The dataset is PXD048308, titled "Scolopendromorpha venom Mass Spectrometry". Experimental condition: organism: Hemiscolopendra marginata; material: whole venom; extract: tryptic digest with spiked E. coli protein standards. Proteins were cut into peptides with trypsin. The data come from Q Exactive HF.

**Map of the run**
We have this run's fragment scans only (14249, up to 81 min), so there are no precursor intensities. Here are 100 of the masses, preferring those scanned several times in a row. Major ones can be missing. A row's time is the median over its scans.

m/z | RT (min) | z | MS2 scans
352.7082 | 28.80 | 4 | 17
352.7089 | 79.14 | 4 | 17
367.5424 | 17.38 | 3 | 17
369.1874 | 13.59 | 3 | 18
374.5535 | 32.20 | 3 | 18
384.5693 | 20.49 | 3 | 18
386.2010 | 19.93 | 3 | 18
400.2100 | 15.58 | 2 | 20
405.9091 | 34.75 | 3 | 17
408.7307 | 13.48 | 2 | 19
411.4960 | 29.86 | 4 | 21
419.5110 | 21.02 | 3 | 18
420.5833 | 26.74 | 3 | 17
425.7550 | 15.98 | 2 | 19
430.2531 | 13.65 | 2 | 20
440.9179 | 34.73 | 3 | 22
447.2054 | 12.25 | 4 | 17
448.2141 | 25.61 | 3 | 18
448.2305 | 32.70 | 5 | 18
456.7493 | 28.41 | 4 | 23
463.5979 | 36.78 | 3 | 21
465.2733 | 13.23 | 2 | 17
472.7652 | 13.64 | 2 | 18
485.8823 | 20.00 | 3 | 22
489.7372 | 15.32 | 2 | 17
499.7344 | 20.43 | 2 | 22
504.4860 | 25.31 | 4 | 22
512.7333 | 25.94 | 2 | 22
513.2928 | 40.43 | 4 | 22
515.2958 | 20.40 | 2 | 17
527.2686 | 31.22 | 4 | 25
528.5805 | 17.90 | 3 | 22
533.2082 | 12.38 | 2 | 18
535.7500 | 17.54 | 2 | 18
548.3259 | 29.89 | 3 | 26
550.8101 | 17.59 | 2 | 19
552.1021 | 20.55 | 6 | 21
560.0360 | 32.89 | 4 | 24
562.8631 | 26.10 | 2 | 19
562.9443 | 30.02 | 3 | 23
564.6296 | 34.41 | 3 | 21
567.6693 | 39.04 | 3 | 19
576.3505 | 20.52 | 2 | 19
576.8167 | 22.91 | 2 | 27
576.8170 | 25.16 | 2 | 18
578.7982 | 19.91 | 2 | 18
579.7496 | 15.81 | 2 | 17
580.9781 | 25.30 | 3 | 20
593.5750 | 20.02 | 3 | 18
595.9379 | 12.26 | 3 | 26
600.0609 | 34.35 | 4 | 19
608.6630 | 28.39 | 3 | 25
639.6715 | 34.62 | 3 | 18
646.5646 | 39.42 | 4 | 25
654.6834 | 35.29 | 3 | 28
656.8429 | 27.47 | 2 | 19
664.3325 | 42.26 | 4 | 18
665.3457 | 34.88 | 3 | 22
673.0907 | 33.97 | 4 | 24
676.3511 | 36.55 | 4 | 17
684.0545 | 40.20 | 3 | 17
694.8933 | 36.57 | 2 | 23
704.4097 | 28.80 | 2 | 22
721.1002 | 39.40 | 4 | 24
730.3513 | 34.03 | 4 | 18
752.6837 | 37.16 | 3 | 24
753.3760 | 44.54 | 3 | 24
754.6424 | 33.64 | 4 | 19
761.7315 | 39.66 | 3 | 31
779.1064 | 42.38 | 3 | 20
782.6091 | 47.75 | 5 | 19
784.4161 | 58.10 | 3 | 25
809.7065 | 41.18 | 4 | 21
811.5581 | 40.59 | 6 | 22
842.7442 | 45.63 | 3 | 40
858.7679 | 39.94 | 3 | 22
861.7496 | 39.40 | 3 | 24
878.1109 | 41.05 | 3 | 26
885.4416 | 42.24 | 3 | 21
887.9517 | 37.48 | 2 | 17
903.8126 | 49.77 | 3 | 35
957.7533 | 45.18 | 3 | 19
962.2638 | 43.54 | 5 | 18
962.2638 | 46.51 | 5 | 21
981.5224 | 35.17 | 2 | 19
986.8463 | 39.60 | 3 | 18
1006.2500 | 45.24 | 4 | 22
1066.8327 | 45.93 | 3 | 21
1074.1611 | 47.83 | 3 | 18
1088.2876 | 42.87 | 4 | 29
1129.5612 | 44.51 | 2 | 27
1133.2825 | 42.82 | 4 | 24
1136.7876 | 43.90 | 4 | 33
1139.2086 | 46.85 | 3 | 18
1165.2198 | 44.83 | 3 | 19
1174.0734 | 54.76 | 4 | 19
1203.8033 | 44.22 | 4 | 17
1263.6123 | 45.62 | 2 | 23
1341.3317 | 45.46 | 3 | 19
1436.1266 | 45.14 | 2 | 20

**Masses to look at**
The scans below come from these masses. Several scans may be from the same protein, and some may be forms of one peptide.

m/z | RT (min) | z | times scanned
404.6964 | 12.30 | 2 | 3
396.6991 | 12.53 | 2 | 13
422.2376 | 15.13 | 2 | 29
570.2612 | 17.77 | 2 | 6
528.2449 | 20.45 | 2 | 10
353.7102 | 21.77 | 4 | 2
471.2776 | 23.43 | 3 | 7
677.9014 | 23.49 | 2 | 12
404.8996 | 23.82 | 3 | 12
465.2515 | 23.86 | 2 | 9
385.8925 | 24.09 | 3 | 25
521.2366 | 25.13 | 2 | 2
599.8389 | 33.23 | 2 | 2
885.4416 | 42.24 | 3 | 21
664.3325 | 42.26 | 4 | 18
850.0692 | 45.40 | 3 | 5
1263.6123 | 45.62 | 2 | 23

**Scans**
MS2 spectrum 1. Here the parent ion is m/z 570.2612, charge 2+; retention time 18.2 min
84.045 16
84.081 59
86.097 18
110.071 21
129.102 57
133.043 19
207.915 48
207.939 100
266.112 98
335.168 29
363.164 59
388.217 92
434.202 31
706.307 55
Likeliest peptide: [Gln->pyro-Glu]-QGPPASAC[Carbamidomethyl]PSGK - fairly high, 90%
From: Cysteine-rich venom protein (A0A646QDZ6, Hemiscolopendra marginata)
Ion assignments:
- b3, 266.112
- y4, 388.217
- K-NH3 immonium, 84.081
- b4, 363.164
- y1-H2O, 129.102
- b5, 434.202
- a4, 335.168
- C(cam) immonium, 133.043
- a1, 84.045

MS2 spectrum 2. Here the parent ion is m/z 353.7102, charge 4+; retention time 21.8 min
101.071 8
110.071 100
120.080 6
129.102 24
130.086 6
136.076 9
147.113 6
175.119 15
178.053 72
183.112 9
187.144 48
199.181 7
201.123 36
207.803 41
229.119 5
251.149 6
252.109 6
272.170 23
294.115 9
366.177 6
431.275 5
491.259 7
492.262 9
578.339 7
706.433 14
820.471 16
Likeliest peptide: LLDLHNKFRQK - low, 50% / ILDIHNKFRQK - low, 50%
These differ only by I and L, which have the same mass.
From: Cysteine-rich venom protein (A0A646QDZ6, Hemiscolopendra marginata)
Ion assignments under the best match:
- H immonium, 110.071
- y1-H2O, 129.102
- y6, 820.471
- y5, 706.433
- Q immonium, 101.071
- y4, 578.339
- a2, 199.181
- y1-NH3, 130.086
- F immonium, 120.080
- y1, 147.113
- internal-DLH, 366.177
- y3, 431.275

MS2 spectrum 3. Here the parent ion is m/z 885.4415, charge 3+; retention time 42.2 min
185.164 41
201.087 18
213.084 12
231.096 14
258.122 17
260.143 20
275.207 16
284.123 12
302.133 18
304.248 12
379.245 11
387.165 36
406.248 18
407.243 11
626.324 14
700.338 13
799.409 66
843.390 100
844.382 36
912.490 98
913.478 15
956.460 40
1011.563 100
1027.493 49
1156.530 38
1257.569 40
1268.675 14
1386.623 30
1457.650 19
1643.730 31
Likeliest peptide: VIGHYTQLVWAETEAIGC[Carbamidomethyl]GYMKK - high, 99%
From: Cysteine-rich venom protein (A0A646QDZ6, Hemiscolopendra marginata)
Ion assignments:
- y7, 843.390
- b9, 1011.563
- b8, 912.490
- b7, 799.409
- y9, 1027.493
- a2, 185.164
- y8, 956.460
- y10, 1156.530
- internal-WAE, 387.165
- y14, 1643.730
- y12, 1386.623
- internal-MK, 260.143
- y13, 1457.650
- internal-AET, 302.133
- internal-AE, 201.087
- y3, 406.248
- internal-WA, 258.122
- y2, 275.207
- internal-ET, 231.096
- b11, 1268.675
- y5, 626.324
- internal-AET-H2O, 284.123
- internal-ET-H2O, 213.084
- a4, 379.245
- b4, 407.243

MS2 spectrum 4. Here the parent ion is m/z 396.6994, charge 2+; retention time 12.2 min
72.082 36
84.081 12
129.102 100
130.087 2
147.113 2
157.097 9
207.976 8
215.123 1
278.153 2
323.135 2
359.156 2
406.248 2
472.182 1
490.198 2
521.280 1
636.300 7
Likeliest peptide: GVDDKMK - high, 99%
From: Cysteine-rich venom protein (A0A646QDZ6, Hemiscolopendra marginata)
Ion assignments:
- a2, 129.102
- V immonium, 72.082
- K-NH3 immonium, 84.081
- b2, 157.097
- y5, 636.300
- y2, 278.153
- internal-DDK, 359.156
- y1-NH3, 130.087
- y1, 147.113
- y3, 406.248
- internal-DDKM, 490.198
- y4, 521.280

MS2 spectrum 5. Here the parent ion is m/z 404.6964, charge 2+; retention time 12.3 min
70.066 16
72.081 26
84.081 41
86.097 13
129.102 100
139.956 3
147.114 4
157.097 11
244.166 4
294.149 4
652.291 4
Compared with scan 4, this peptide measures about 15.99 Da heavier. Recurring here: scan 4's b2 and y1. Shifted by that mass: scan 4's y2 to 294.149, y5 to 652.291.
Likeliest peptide: GVDDKM[Oxidation]K - fairly high, 95%
From: Cysteine-rich venom protein (A0A646QDZ6, Hemiscolopendra marginata)
Ion assignments:
- a2, 129.102
- K-NH3 immonium, 84.081
- V immonium, 72.081
- b2, 157.097
- y2, 294.149
- y5, 652.291
- y1, 147.114

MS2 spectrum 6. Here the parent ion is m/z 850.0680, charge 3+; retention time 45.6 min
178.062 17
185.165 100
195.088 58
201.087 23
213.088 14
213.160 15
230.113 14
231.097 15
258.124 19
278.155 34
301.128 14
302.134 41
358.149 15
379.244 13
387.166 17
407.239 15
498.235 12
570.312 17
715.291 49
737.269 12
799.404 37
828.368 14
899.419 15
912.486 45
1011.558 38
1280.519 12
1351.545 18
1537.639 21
Against scan 3, the neutral mass is about 106.12 Da lighter. Shared peaks include that scan's b4, b7, b8 and b9. Moved by the same mass: that scan's y12 to 1280.519 (y11 here), y13 to 1351.545 (y12 here), y14 to 1537.639 (y13 here).
Likeliest peptide: VIGHYTQLVWAETEAIGC[Carbamidomethyl]GYMK, carrying a sodium ion in place of a proton (+21.982 Da) at an undetermined site - fairly high, 90%
From: Cysteine-rich venom protein (A0A646QDZ6, Hemiscolopendra marginata)
Ion assignments:
- a2, 185.165
- internal-GH, 195.088
- y6, 715.291
- b8, 912.486
- internal-TEA, 302.134
- b9, 1011.558
- b7, 799.404
- y2, 278.155
- internal-EA, 201.087
- y13, 1537.639
- internal-WA, 258.124
- y12, 1351.545
- b5, 570.312
- y6²⁺, 358.149
- y8, 899.419
- b2, 213.160
- internal-TE, 231.097
- b4, 407.239
- y7, 828.368
- internal-TE-H2O, 213.088
- internal-HY, 301.128
- internal-TQ, 230.113
- a4, 379.244
- y11, 1280.519
- y4, 498.235

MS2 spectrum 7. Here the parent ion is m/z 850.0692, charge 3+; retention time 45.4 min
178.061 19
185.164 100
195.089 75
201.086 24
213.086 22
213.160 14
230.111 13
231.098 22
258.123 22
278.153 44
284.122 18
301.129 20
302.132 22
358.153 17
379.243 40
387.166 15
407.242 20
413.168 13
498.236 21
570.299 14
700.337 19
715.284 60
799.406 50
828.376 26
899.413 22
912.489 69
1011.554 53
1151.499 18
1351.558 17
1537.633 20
Same precursor as scan 6 and at about the same time. A modification may sit on another residue here, which would move the fragments between the two sites. Recurring here: scan 6's y2, y4, y6, y6²⁺, y7, y8, y12 and y13.
Likeliest peptide: VIGHYTQLVWAETEAIGC[Carbamidomethyl]GYMK + a sodium ion in place of a proton (+21.982 Da) (site open) - fairly high, 90%
From: Cysteine-rich venom protein (A0A646QDZ6, Hemiscolopendra marginata)
Ion assignments:
- a2, 185.164
- internal-GH, 195.089
- b8, 912.489
- y6, 715.284
- b9, 1011.554
- b7, 799.406
- y2, 278.153
- a4, 379.243
- y7, 828.376
- internal-AE, 201.086
- y8, 899.413
- internal-ET, 231.098
- internal-ET-H2O, 213.086
- internal-AET, 302.132
- internal-WA, 258.123
- y4, 498.236
- b4, 407.242
- y13, 1537.633
- internal-HY, 301.129
- y10, 1151.499
- internal-AET-H2O, 284.122
- y6²⁺, 358.153
- y12, 1351.558
- internal-WAE, 387.166
- b5, 570.299
- b2, 213.160
- internal-TQ, 230.111

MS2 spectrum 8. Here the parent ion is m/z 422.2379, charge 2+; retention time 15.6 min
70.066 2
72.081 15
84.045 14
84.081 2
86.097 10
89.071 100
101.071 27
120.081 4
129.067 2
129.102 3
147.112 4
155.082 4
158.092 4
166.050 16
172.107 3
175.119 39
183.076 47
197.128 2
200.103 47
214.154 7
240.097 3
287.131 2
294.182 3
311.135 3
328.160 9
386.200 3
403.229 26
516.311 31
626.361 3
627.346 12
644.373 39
Likeliest peptide: AQQIVER - high, 99%
From: Cysteine-rich venom protein (A0A646QDZ6, Hemiscolopendra marginata)
Ion assignments:
- b2-NH3, 183.076
- b2, 200.103
- y1, 175.119
- y5, 644.373
- y4, 516.311
- Q immonium, 101.071
- y3, 403.229
- V immonium, 72.081
- E-H2O immonium, 84.045
- y5-NH3, 627.346
- L/I immonium, 86.097
- b3, 328.160
- y1-NH3, 158.092
- y3-NH3, 386.200
- y5-H2O, 626.361
- b3-NH3, 311.135
- a2, 172.107
- y2-NH3, 287.131

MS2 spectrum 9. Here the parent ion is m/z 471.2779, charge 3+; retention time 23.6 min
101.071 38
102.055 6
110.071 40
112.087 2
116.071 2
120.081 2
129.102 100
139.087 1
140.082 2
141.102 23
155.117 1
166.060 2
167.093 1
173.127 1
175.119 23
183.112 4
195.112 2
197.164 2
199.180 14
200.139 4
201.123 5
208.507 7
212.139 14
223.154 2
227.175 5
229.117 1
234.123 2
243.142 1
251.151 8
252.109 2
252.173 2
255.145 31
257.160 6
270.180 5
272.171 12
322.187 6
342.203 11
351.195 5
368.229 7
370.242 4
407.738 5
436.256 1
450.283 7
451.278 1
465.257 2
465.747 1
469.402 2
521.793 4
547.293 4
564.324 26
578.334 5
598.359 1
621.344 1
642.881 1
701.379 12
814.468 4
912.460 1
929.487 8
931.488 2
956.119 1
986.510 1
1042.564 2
Likeliest peptide: [Carbamidomethyl]-AKLLDLHNKFR - very low, 30% / [Carbamidomethyl]-AKILDIHNKFR - very low, 30% / AK[Carbamidomethyl]LLDLHNKFR - very low, 10%
From: Cysteine-rich venom protein (A0A646QDZ6, Hemiscolopendra marginata), if the peptide is right
Ion assignments under the best match:
- H immonium, 110.071
- a1, 101.071
- y4, 564.324
- y1, 175.119
- internal-LL-CO, 199.180
- y5, 701.379
- internal-LLD, 342.203
- y7, 929.487
- internal-LH, 251.151
- y3, 450.283
- b2, 257.160
- y2, 322.187
- y5²⁺, 351.195
- internal-LL, 227.175
- y6²⁺, 407.738
- internal-LD-CO, 201.123
- y9²⁺, 578.334
- y8²⁺, 521.793
- y6, 814.468
- b3, 370.242
- y4-NH3, 547.293
- internal-LH-CO, 223.154
- internal-HN, 252.109
- R-NH3 immonium, 112.087
- b2-H2O²⁺, 120.081
- internal-LD, 229.117
- y7-NH3, 912.460
- b5, 598.359

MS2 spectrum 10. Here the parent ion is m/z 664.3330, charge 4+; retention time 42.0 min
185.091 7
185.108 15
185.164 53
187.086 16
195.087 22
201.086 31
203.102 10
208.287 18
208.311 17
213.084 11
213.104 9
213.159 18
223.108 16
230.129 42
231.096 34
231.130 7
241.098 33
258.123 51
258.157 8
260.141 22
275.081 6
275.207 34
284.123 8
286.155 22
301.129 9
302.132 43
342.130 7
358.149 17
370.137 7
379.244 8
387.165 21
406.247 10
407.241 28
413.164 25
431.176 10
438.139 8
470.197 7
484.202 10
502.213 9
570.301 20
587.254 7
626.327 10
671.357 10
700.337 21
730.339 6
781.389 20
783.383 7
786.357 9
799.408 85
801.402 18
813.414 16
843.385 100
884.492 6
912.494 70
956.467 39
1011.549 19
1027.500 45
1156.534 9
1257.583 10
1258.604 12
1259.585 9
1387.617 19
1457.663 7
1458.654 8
The same neutral mass as scan 3, in a different charge state and at about the same time. Shared peaks include scan 3's y2, y3, y5, y7, y8, y9, y10 and y13.
Likeliest peptide: VIGHYTQLVWAETEAIGC[Carbamidomethyl]GYMKK - high, 99%
From: Cysteine-rich venom protein (A0A646QDZ6, Hemiscolopendra marginata)
Ion assignments:
- y7, 843.385
- b7, 799.408
- b8, 912.494
- a2, 185.164
- internal-WA, 258.123
- y9, 1027.500
- internal-AET, 302.132
- internal-WA-CO, 230.129
- y8, 956.467
- y2, 275.207
- internal-ET, 231.096
- internal-AE, 201.086
- b4, 407.241
- internal-MK, 260.141
- internal-GH, 195.087
- internal-VW, 286.155
- internal-WAE, 387.165
- b7-H2O, 781.389
- b5, 570.301
- b9, 1011.549
- b2, 213.159
- internal-GHY, 358.149
- internal-ET-H2O, 213.084
- y3, 406.247
- internal-ET-CO, 203.102
- y5, 626.327
- y11, 1257.583
- internal-AETE, 431.176
- b6, 671.357
- y6, 786.357
- y10, 1156.534
- internal-HY, 301.129
- y13+i, 1458.654
- internal-AET-H2O, 284.123
- internal-GC[Carbamidomethyl]GY, 438.139
- internal-VW-CO, 258.157
- a4, 379.244
- y13, 1457.663
- internal-GC[Carbamidomethyl]G, 275.081
- a8, 884.492

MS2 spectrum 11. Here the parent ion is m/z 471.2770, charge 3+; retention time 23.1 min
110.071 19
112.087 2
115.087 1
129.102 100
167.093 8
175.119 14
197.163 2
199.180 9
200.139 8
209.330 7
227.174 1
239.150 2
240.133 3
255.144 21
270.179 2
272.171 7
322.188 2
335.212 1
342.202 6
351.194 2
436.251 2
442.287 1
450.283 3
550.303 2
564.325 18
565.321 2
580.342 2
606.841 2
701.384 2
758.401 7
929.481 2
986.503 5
Likeliest peptide: AKLLD[Carbamidomethyl]LHNKFR - very low, 25% / AKLLDLH[Carbamidomethyl]NKFR - very low, 25% / AKILDIH[Carbamidomethyl]NKFR - very low, 25%
From: Cysteine-rich venom protein (A0A646QDZ6, Hemiscolopendra marginata), if the peptide is right
Ion assignments under the best match:
- H immonium, 110.071
- y4, 564.325
- y1, 175.119
- b2, 200.139
- y3, 450.283
- y5²⁺, 351.194
- y9²⁺, 606.841
- R-NH3 immonium, 112.087
- y5, 701.384
- y8²⁺, 550.303
- b5-H2O, 580.342
- y2, 322.188

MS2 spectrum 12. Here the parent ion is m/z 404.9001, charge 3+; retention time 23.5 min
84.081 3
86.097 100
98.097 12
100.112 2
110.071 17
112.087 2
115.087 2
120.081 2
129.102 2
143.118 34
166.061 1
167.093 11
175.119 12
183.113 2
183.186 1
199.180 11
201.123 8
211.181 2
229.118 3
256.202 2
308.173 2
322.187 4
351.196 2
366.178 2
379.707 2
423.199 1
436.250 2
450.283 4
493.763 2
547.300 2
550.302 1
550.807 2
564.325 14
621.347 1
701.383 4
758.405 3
Likeliest peptide: LLDLH[Carbamidomethyl]NKFR - medium, 70%
From: Cysteine-rich venom protein (A0A646QDZ6, Hemiscolopendra marginata), if the peptide is right
Ion assignments:
- L/I immonium, 86.097
- H immonium, 110.071
- y4, 564.325
- y1, 175.119
- a2, 199.180
- internal-LD-CO, 201.123
- y3, 450.283
- y2, 322.187
- internal-LD, 229.118
- y5, 758.405
- K-NH3 immonium, 84.081
- y6²⁺, 436.250
- y4-NH3, 547.300
- y7²⁺, 493.763
- y5²⁺, 379.707
- F immonium, 120.081
- internal-LH[Carbamidomethyl], 308.173
- R-NH3 immonium, 112.087
- internal-DLH[Carbamidomethyl], 423.199
- y8²⁺, 550.302

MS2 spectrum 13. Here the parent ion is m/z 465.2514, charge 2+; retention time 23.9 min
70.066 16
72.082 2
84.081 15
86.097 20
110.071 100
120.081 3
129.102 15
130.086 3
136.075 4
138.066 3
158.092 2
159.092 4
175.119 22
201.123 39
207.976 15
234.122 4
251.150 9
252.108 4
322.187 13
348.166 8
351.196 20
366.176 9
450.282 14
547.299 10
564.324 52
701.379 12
Likeliest peptide: DLHNKFR - low, 50% / DIHNKFR - low, 50%
These differ only by I and L, which have the same mass.
From: Cysteine-rich venom protein (A0A646QDZ6, Hemiscolopendra marginata)
Ion assignments under the best match:
- H immonium, 110.071
- y4, 564.324
- a2, 201.123
- y1, 175.119
- y5²⁺, 351.196
- L/I immonium, 86.097
- K-NH3 immonium, 84.081
- y3, 450.282
- y2, 322.187
- y5, 701.379
- y4-NH3, 547.299
- b3, 366.176
- internal-LH, 251.150
- b3-H2O, 348.166
- internal-HN, 252.108
- F immonium, 120.081
- y1-NH3, 158.092

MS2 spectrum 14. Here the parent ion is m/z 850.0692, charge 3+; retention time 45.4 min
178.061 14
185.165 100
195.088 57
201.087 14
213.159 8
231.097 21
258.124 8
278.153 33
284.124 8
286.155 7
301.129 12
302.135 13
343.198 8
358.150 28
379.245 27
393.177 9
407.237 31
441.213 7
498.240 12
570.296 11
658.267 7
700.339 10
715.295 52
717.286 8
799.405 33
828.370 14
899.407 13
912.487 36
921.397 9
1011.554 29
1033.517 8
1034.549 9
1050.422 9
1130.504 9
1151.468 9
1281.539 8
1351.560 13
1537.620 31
Same precursor as scan 7 and at about the same time. Shared peaks include scan 7's y2, y4, y6, y6²⁺, y7, y8, y12 and y13.
Likeliest peptide: VIGHYTQLVWAETEAIGC[Carbamidomethyl]GYMK and a sodium ion in place of a proton (+21.982 Da), position not fixed by the fragments - fairly high, 90%
From: Cysteine-rich venom protein (A0A646QDZ6, Hemiscolopendra marginata)
Ion assignments:
- a2, 185.165
- internal-GH, 195.088
- y6, 715.295
- b8, 912.487
- y2, 278.153
- b7, 799.405
- b4, 407.237
- y13, 1537.620
- b9, 1011.554
- y6²⁺, 358.150
- a4, 379.245
- internal-ET, 231.097
- y7, 828.370
- internal-AE, 201.087
- y8, 899.407
- y12, 1351.560
- internal-AET, 302.135
- y4, 498.240
- internal-HY, 301.129
- b5, 570.296
- y10, 1151.468
- internal-YTQ, 393.177
- y9, 1050.422
- internal-WA, 258.124
- b2, 213.159
- internal-AET-H2O, 284.124
- internal-TQL, 343.198
- y3, 441.213
- internal-VW, 286.155
- y5, 658.267

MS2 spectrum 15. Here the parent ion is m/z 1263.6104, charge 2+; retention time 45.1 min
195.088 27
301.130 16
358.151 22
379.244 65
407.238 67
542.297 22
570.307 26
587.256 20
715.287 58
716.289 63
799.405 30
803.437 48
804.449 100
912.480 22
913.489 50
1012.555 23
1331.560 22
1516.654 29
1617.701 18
Compared with scan 6, the neutral mass is about 21.98 Da lighter. Shared peaks include scan 6's b4, b7 and y6.
Likeliest peptide: VIGHYTQLVWAETEAIGC[Carbamidomethyl]GYMK - low, 60%
From: Cysteine-rich venom protein (A0A646QDZ6, Hemiscolopendra marginata), if the peptide is right
Ion assignments:
- b4, 407.238
- a4, 379.244
- y6, 715.287
- b7, 799.405
- internal-GHY, 358.151

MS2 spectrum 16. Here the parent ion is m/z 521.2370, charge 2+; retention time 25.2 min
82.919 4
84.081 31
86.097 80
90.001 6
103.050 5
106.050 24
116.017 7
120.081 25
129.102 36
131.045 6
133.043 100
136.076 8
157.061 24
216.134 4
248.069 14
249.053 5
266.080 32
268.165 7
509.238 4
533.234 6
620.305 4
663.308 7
Likeliest peptide: [Carbamyl]-SSKYPGLC[Carbamidomethyl]S - low, 60% / SSK[Carbamyl]YPGLC[Carbamidomethyl]S - very low, 20%
Too few site-determining ions to place the modification firmly.
From: Cysteine-rich venom protein (A0A646QDZ6, Hemiscolopendra marginata)
Ion assignments under the best match:
- C(cam) immonium, 133.043
- L/I immonium, 86.097
- y2, 266.080
- K-NH3 immonium, 84.081
- y1, 106.050
- y2-H2O, 248.069
- Y immonium, 136.076
- internal-PGL, 268.165
- b6, 663.308
- b1, 131.045
- y5, 533.234
- a1, 103.050
- b4, 509.238
- internal-SK, 216.134

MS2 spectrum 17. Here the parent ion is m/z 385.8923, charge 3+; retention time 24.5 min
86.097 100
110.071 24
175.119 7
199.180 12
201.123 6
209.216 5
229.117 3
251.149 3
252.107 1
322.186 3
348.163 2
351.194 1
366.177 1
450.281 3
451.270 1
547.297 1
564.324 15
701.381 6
Likeliest peptide: LLDLHNKFR - low, 50% / ILDIHNKFR - low, 50%
These differ only by I and L, which have the same mass.
From: Cysteine-rich venom protein (A0A646QDZ6, Hemiscolopendra marginata)
Ion assignments under the best match:
- L/I immonium, 86.097
- H immonium, 110.071
- y4, 564.324
- a2, 199.180
- y1, 175.119
- internal-LD-CO, 201.123
- y5, 701.381
- y2, 322.186
- internal-LH, 251.149
- y3, 450.281
- internal-LD, 229.117
- internal-DLH, 366.177
- y5²⁺, 351.194
- y4-NH3, 547.297
- internal-HN, 252.107

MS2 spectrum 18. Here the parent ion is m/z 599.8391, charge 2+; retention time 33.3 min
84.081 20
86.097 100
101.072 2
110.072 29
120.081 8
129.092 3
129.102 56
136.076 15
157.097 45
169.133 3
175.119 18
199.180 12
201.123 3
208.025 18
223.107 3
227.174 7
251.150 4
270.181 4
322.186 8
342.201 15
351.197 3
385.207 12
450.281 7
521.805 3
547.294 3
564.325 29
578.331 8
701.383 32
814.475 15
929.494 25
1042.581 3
Likeliest peptide: [Carbamyl]-LLDLHNKFR - low, 45% / [Carbamyl]-ILDIHNKFR - low, 45%
These differ only by I and L, which have the same mass.
From: Cysteine-rich venom protein (A0A646QDZ6, Hemiscolopendra marginata)
Ion assignments under the best match:
- L/I immonium, 86.097
- a1, 129.102
- b1, 157.097
- y5, 701.383
- H immonium, 110.072
- y4, 564.325
- y7, 929.494
- K-NH3 immonium, 84.081
- y1, 175.119
- internal-LDL, 342.201
- y6, 814.475
- b3, 385.207
- F immonium, 120.081
- y2, 322.186
- y3, 450.281
- b2, 270.181
- internal-LH, 251.150
- y4-NH3, 547.294
- y5²⁺, 351.197
- y8, 1042.581

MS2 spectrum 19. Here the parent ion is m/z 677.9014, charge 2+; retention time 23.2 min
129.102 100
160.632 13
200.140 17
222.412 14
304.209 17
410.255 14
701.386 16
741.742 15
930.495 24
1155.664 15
Likeliest peptide: AKLLDLHNKFR - very low, 30% / AKILDIHNKFR - very low, 30%
These differ only by I and L, which have the same mass.
From: Cysteine-rich venom protein (A0A646QDZ6, Hemiscolopendra marginata), if the peptide is right
Ion assignments under the best match:
- b2, 200.140
- y5, 701.386
- y9, 1155.664

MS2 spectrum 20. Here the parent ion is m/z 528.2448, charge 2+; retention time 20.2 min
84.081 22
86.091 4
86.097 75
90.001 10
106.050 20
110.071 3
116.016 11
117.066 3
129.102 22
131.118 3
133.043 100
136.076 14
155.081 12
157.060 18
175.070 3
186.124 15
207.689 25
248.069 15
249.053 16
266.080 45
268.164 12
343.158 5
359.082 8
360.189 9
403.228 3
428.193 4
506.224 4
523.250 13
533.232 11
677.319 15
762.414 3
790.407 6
Likeliest peptide: SSK[Carbamidomethyl]YPGLC[Carbamidomethyl]S - medium, 70% / [Carbamidomethyl]-SSKYPGLC[Carbamidomethyl]S - very low, 20%
Too few site-determining ions to place the modification firmly.
From: Cysteine-rich venom protein (A0A646QDZ6, Hemiscolopendra marginata)
Ion assignments under the best match:
- C(cam) immonium, 133.043
- L/I immonium, 86.097
- y2, 266.080
- y1, 106.050
- b2-H2O, 157.060
- y2-H2O, 248.069
- b6, 677.319
- Y immonium, 136.076
- b4, 523.250
- internal-PG, 155.081
- internal-PGL, 268.164
- y5, 533.232
- b3, 360.189
- b7, 790.407
- b3-NH3, 343.158
- b4-NH3, 506.224
- internal-PGLC[Carbamidomethyl], 428.193
- a7, 762.414
- b2, 175.070

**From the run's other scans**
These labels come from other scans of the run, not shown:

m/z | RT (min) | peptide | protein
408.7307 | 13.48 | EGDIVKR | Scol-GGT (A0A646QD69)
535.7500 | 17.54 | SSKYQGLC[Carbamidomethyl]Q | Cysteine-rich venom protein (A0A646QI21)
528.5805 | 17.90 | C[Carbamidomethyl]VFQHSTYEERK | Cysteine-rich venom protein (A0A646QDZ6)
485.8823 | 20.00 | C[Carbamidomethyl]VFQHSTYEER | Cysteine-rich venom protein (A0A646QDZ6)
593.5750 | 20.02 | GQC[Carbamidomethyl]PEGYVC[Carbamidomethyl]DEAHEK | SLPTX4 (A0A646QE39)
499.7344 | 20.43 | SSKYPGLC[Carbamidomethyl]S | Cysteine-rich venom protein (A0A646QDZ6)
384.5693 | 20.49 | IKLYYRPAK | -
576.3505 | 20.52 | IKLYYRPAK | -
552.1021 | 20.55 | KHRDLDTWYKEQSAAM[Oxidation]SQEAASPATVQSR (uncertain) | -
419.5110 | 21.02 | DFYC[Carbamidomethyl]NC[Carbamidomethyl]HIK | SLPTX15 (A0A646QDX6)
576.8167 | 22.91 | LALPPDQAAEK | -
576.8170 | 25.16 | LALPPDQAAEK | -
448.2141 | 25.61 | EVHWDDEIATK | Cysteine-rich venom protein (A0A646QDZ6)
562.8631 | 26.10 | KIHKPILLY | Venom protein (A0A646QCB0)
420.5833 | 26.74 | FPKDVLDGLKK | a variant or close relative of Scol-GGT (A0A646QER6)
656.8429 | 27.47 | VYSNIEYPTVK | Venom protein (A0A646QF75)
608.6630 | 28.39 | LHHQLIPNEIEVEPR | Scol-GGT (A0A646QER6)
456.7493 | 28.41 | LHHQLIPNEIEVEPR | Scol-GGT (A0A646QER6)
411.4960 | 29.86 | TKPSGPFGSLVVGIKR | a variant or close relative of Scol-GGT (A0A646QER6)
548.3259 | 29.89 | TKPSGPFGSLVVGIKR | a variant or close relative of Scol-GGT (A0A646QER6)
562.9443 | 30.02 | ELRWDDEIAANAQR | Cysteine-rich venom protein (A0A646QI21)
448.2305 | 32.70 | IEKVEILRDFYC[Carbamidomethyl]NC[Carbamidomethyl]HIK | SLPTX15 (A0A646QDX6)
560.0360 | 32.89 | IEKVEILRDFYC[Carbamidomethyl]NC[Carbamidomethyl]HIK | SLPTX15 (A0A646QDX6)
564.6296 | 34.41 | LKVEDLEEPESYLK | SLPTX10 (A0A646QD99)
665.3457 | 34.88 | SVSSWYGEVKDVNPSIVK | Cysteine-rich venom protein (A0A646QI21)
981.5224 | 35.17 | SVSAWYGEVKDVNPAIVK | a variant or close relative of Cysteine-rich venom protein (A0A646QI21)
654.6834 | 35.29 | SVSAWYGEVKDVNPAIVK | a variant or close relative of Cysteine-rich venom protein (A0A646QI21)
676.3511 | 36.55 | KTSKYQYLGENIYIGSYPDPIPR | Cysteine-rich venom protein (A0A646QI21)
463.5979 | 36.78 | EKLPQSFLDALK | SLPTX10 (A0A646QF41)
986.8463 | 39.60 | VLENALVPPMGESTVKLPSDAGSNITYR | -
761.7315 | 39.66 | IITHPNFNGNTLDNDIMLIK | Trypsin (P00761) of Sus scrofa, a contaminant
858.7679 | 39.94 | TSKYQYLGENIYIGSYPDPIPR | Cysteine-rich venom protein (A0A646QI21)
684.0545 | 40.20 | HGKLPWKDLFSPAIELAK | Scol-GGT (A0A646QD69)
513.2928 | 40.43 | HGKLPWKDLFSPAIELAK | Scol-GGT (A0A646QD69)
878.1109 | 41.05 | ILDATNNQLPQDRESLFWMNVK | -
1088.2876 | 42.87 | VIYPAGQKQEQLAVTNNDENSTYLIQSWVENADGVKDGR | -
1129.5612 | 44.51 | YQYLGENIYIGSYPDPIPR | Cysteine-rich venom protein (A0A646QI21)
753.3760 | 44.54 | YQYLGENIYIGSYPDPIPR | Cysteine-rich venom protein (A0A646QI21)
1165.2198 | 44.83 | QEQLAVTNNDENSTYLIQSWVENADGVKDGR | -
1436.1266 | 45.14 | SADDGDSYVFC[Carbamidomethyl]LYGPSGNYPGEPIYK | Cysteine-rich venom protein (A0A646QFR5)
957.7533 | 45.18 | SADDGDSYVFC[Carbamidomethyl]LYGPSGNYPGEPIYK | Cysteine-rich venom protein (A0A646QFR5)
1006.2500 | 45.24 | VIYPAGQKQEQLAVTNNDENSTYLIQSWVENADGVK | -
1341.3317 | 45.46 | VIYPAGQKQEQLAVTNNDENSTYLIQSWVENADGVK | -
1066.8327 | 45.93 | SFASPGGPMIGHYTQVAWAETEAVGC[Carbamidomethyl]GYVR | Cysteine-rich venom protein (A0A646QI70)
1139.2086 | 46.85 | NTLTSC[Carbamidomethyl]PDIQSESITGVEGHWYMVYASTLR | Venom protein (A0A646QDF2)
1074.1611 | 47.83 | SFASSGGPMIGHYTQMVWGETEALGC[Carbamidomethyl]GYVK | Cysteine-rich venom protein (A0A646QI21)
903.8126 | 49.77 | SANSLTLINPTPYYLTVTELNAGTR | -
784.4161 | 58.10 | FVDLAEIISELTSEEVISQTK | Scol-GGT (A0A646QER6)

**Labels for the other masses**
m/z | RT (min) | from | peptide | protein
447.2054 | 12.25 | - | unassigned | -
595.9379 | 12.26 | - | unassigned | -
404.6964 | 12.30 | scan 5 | GVDDKM[Oxidation]K | Cysteine-rich venom protein (A0A646QDZ6)
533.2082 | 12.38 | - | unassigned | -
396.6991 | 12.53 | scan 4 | GVDDKMK | Cysteine-rich venom protein (A0A646QDZ6)
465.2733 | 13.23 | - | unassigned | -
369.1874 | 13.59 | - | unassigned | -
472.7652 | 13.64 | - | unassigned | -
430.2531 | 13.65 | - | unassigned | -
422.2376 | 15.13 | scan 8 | AQQIVER | Cysteine-rich venom protein (A0A646QDZ6)
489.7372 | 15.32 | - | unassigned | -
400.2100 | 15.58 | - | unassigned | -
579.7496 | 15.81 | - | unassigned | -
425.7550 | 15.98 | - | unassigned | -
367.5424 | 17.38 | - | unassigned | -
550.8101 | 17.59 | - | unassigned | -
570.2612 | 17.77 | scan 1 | [Gln->pyro-Glu]-QGPPASAC[Carbamidomethyl]PSGK | Cysteine-rich venom protein (A0A646QDZ6)
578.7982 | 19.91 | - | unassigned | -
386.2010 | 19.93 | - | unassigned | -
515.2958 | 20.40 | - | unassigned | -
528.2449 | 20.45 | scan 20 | SSK[Carbamidomethyl]YPGLC[Carbamidomethyl]S (site uncertain) | Cysteine-rich venom protein (A0A646QDZ6)
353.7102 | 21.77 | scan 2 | LLDLHNKFRQK (I or L uncertain) | Cysteine-rich venom protein (A0A646QDZ6)
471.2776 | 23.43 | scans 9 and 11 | [Carbamidomethyl]-AKLLDLHNKFR (only a guess) | Cysteine-rich venom protein (A0A646QDZ6), if the peptide is right
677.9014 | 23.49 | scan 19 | AKLLDLHNKFR (only a guess) | Cysteine-rich venom protein (A0A646QDZ6), if the peptide is right
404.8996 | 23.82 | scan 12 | LLDLH[Carbamidomethyl]NKFR (uncertain) | Cysteine-rich venom protein (A0A646QDZ6), if the peptide is right
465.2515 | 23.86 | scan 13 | DLHNKFR (I or L uncertain) | Cysteine-rich venom protein (A0A646QDZ6)
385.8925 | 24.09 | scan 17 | LLDLHNKFR (I or L uncertain) | Cysteine-rich venom protein (A0A646QDZ6)
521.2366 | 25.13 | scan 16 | [Carbamyl]-SSKYPGLC[Carbamidomethyl]S (site uncertain) | Cysteine-rich venom protein (A0A646QDZ6)
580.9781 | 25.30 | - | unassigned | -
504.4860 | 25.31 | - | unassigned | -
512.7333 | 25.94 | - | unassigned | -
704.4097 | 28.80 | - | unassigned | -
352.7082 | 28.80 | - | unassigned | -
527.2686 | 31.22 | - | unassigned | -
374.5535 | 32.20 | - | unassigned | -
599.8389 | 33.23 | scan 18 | [Carbamyl]-LLDLHNKFR (I or L uncertain) | Cysteine-rich venom protein (A0A646QDZ6)
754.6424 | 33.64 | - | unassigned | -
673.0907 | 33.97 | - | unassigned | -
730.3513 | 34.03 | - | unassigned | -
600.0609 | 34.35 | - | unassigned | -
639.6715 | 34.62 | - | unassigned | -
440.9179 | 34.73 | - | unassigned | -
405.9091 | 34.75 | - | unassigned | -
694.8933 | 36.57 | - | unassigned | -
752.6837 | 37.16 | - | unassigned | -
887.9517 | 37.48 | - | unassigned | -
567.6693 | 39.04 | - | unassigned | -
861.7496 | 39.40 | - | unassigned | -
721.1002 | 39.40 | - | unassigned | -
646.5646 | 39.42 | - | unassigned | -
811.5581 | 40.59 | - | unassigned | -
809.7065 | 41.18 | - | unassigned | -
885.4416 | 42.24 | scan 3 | VIGHYTQLVWAETEAIGC[Carbamidomethyl]GYMKK | Cysteine-rich venom protein (A0A646QDZ6)
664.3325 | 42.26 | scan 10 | VIGHYTQLVWAETEAIGC[Carbamidomethyl]GYMKK | Cysteine-rich venom protein (A0A646QDZ6)
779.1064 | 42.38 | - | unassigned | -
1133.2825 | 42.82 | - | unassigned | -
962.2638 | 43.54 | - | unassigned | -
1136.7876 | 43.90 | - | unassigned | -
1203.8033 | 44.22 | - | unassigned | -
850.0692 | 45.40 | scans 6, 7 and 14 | VIGHYTQLVWAETEAIGC[Carbamidomethyl]GYMK with a sodium ion in place of a proton (+21.982 Da); the site is not settled | Cysteine-rich venom protein (A0A646QDZ6)
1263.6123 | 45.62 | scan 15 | VIGHYTQLVWAETEAIGC[Carbamidomethyl]GYMK (uncertain) | Cysteine-rich venom protein (A0A646QDZ6), if the peptide is right
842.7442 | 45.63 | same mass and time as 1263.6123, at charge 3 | VIGHYTQLVWAETEAIGC[Carbamidomethyl]GYMK (uncertain) | Cysteine-rich venom protein (A0A646QDZ6), if the peptide is right
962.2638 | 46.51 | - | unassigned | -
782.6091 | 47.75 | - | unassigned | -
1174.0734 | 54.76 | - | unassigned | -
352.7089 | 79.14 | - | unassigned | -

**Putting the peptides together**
- Scans 1, 2, 3, 4, 5, 6, 7, 8, 10, 13, 14, 16, 17, 18 and 20: 9 peptides of Cysteine-rich venom protein (A0A646QDZ6, Hemiscolopendra marginata). These scans cover residues 30-36, 39-49, 77-83, 144-166 and 192-212 of its 212 residues. Scans 9, 11, 12, 15 and 19 may belong here too.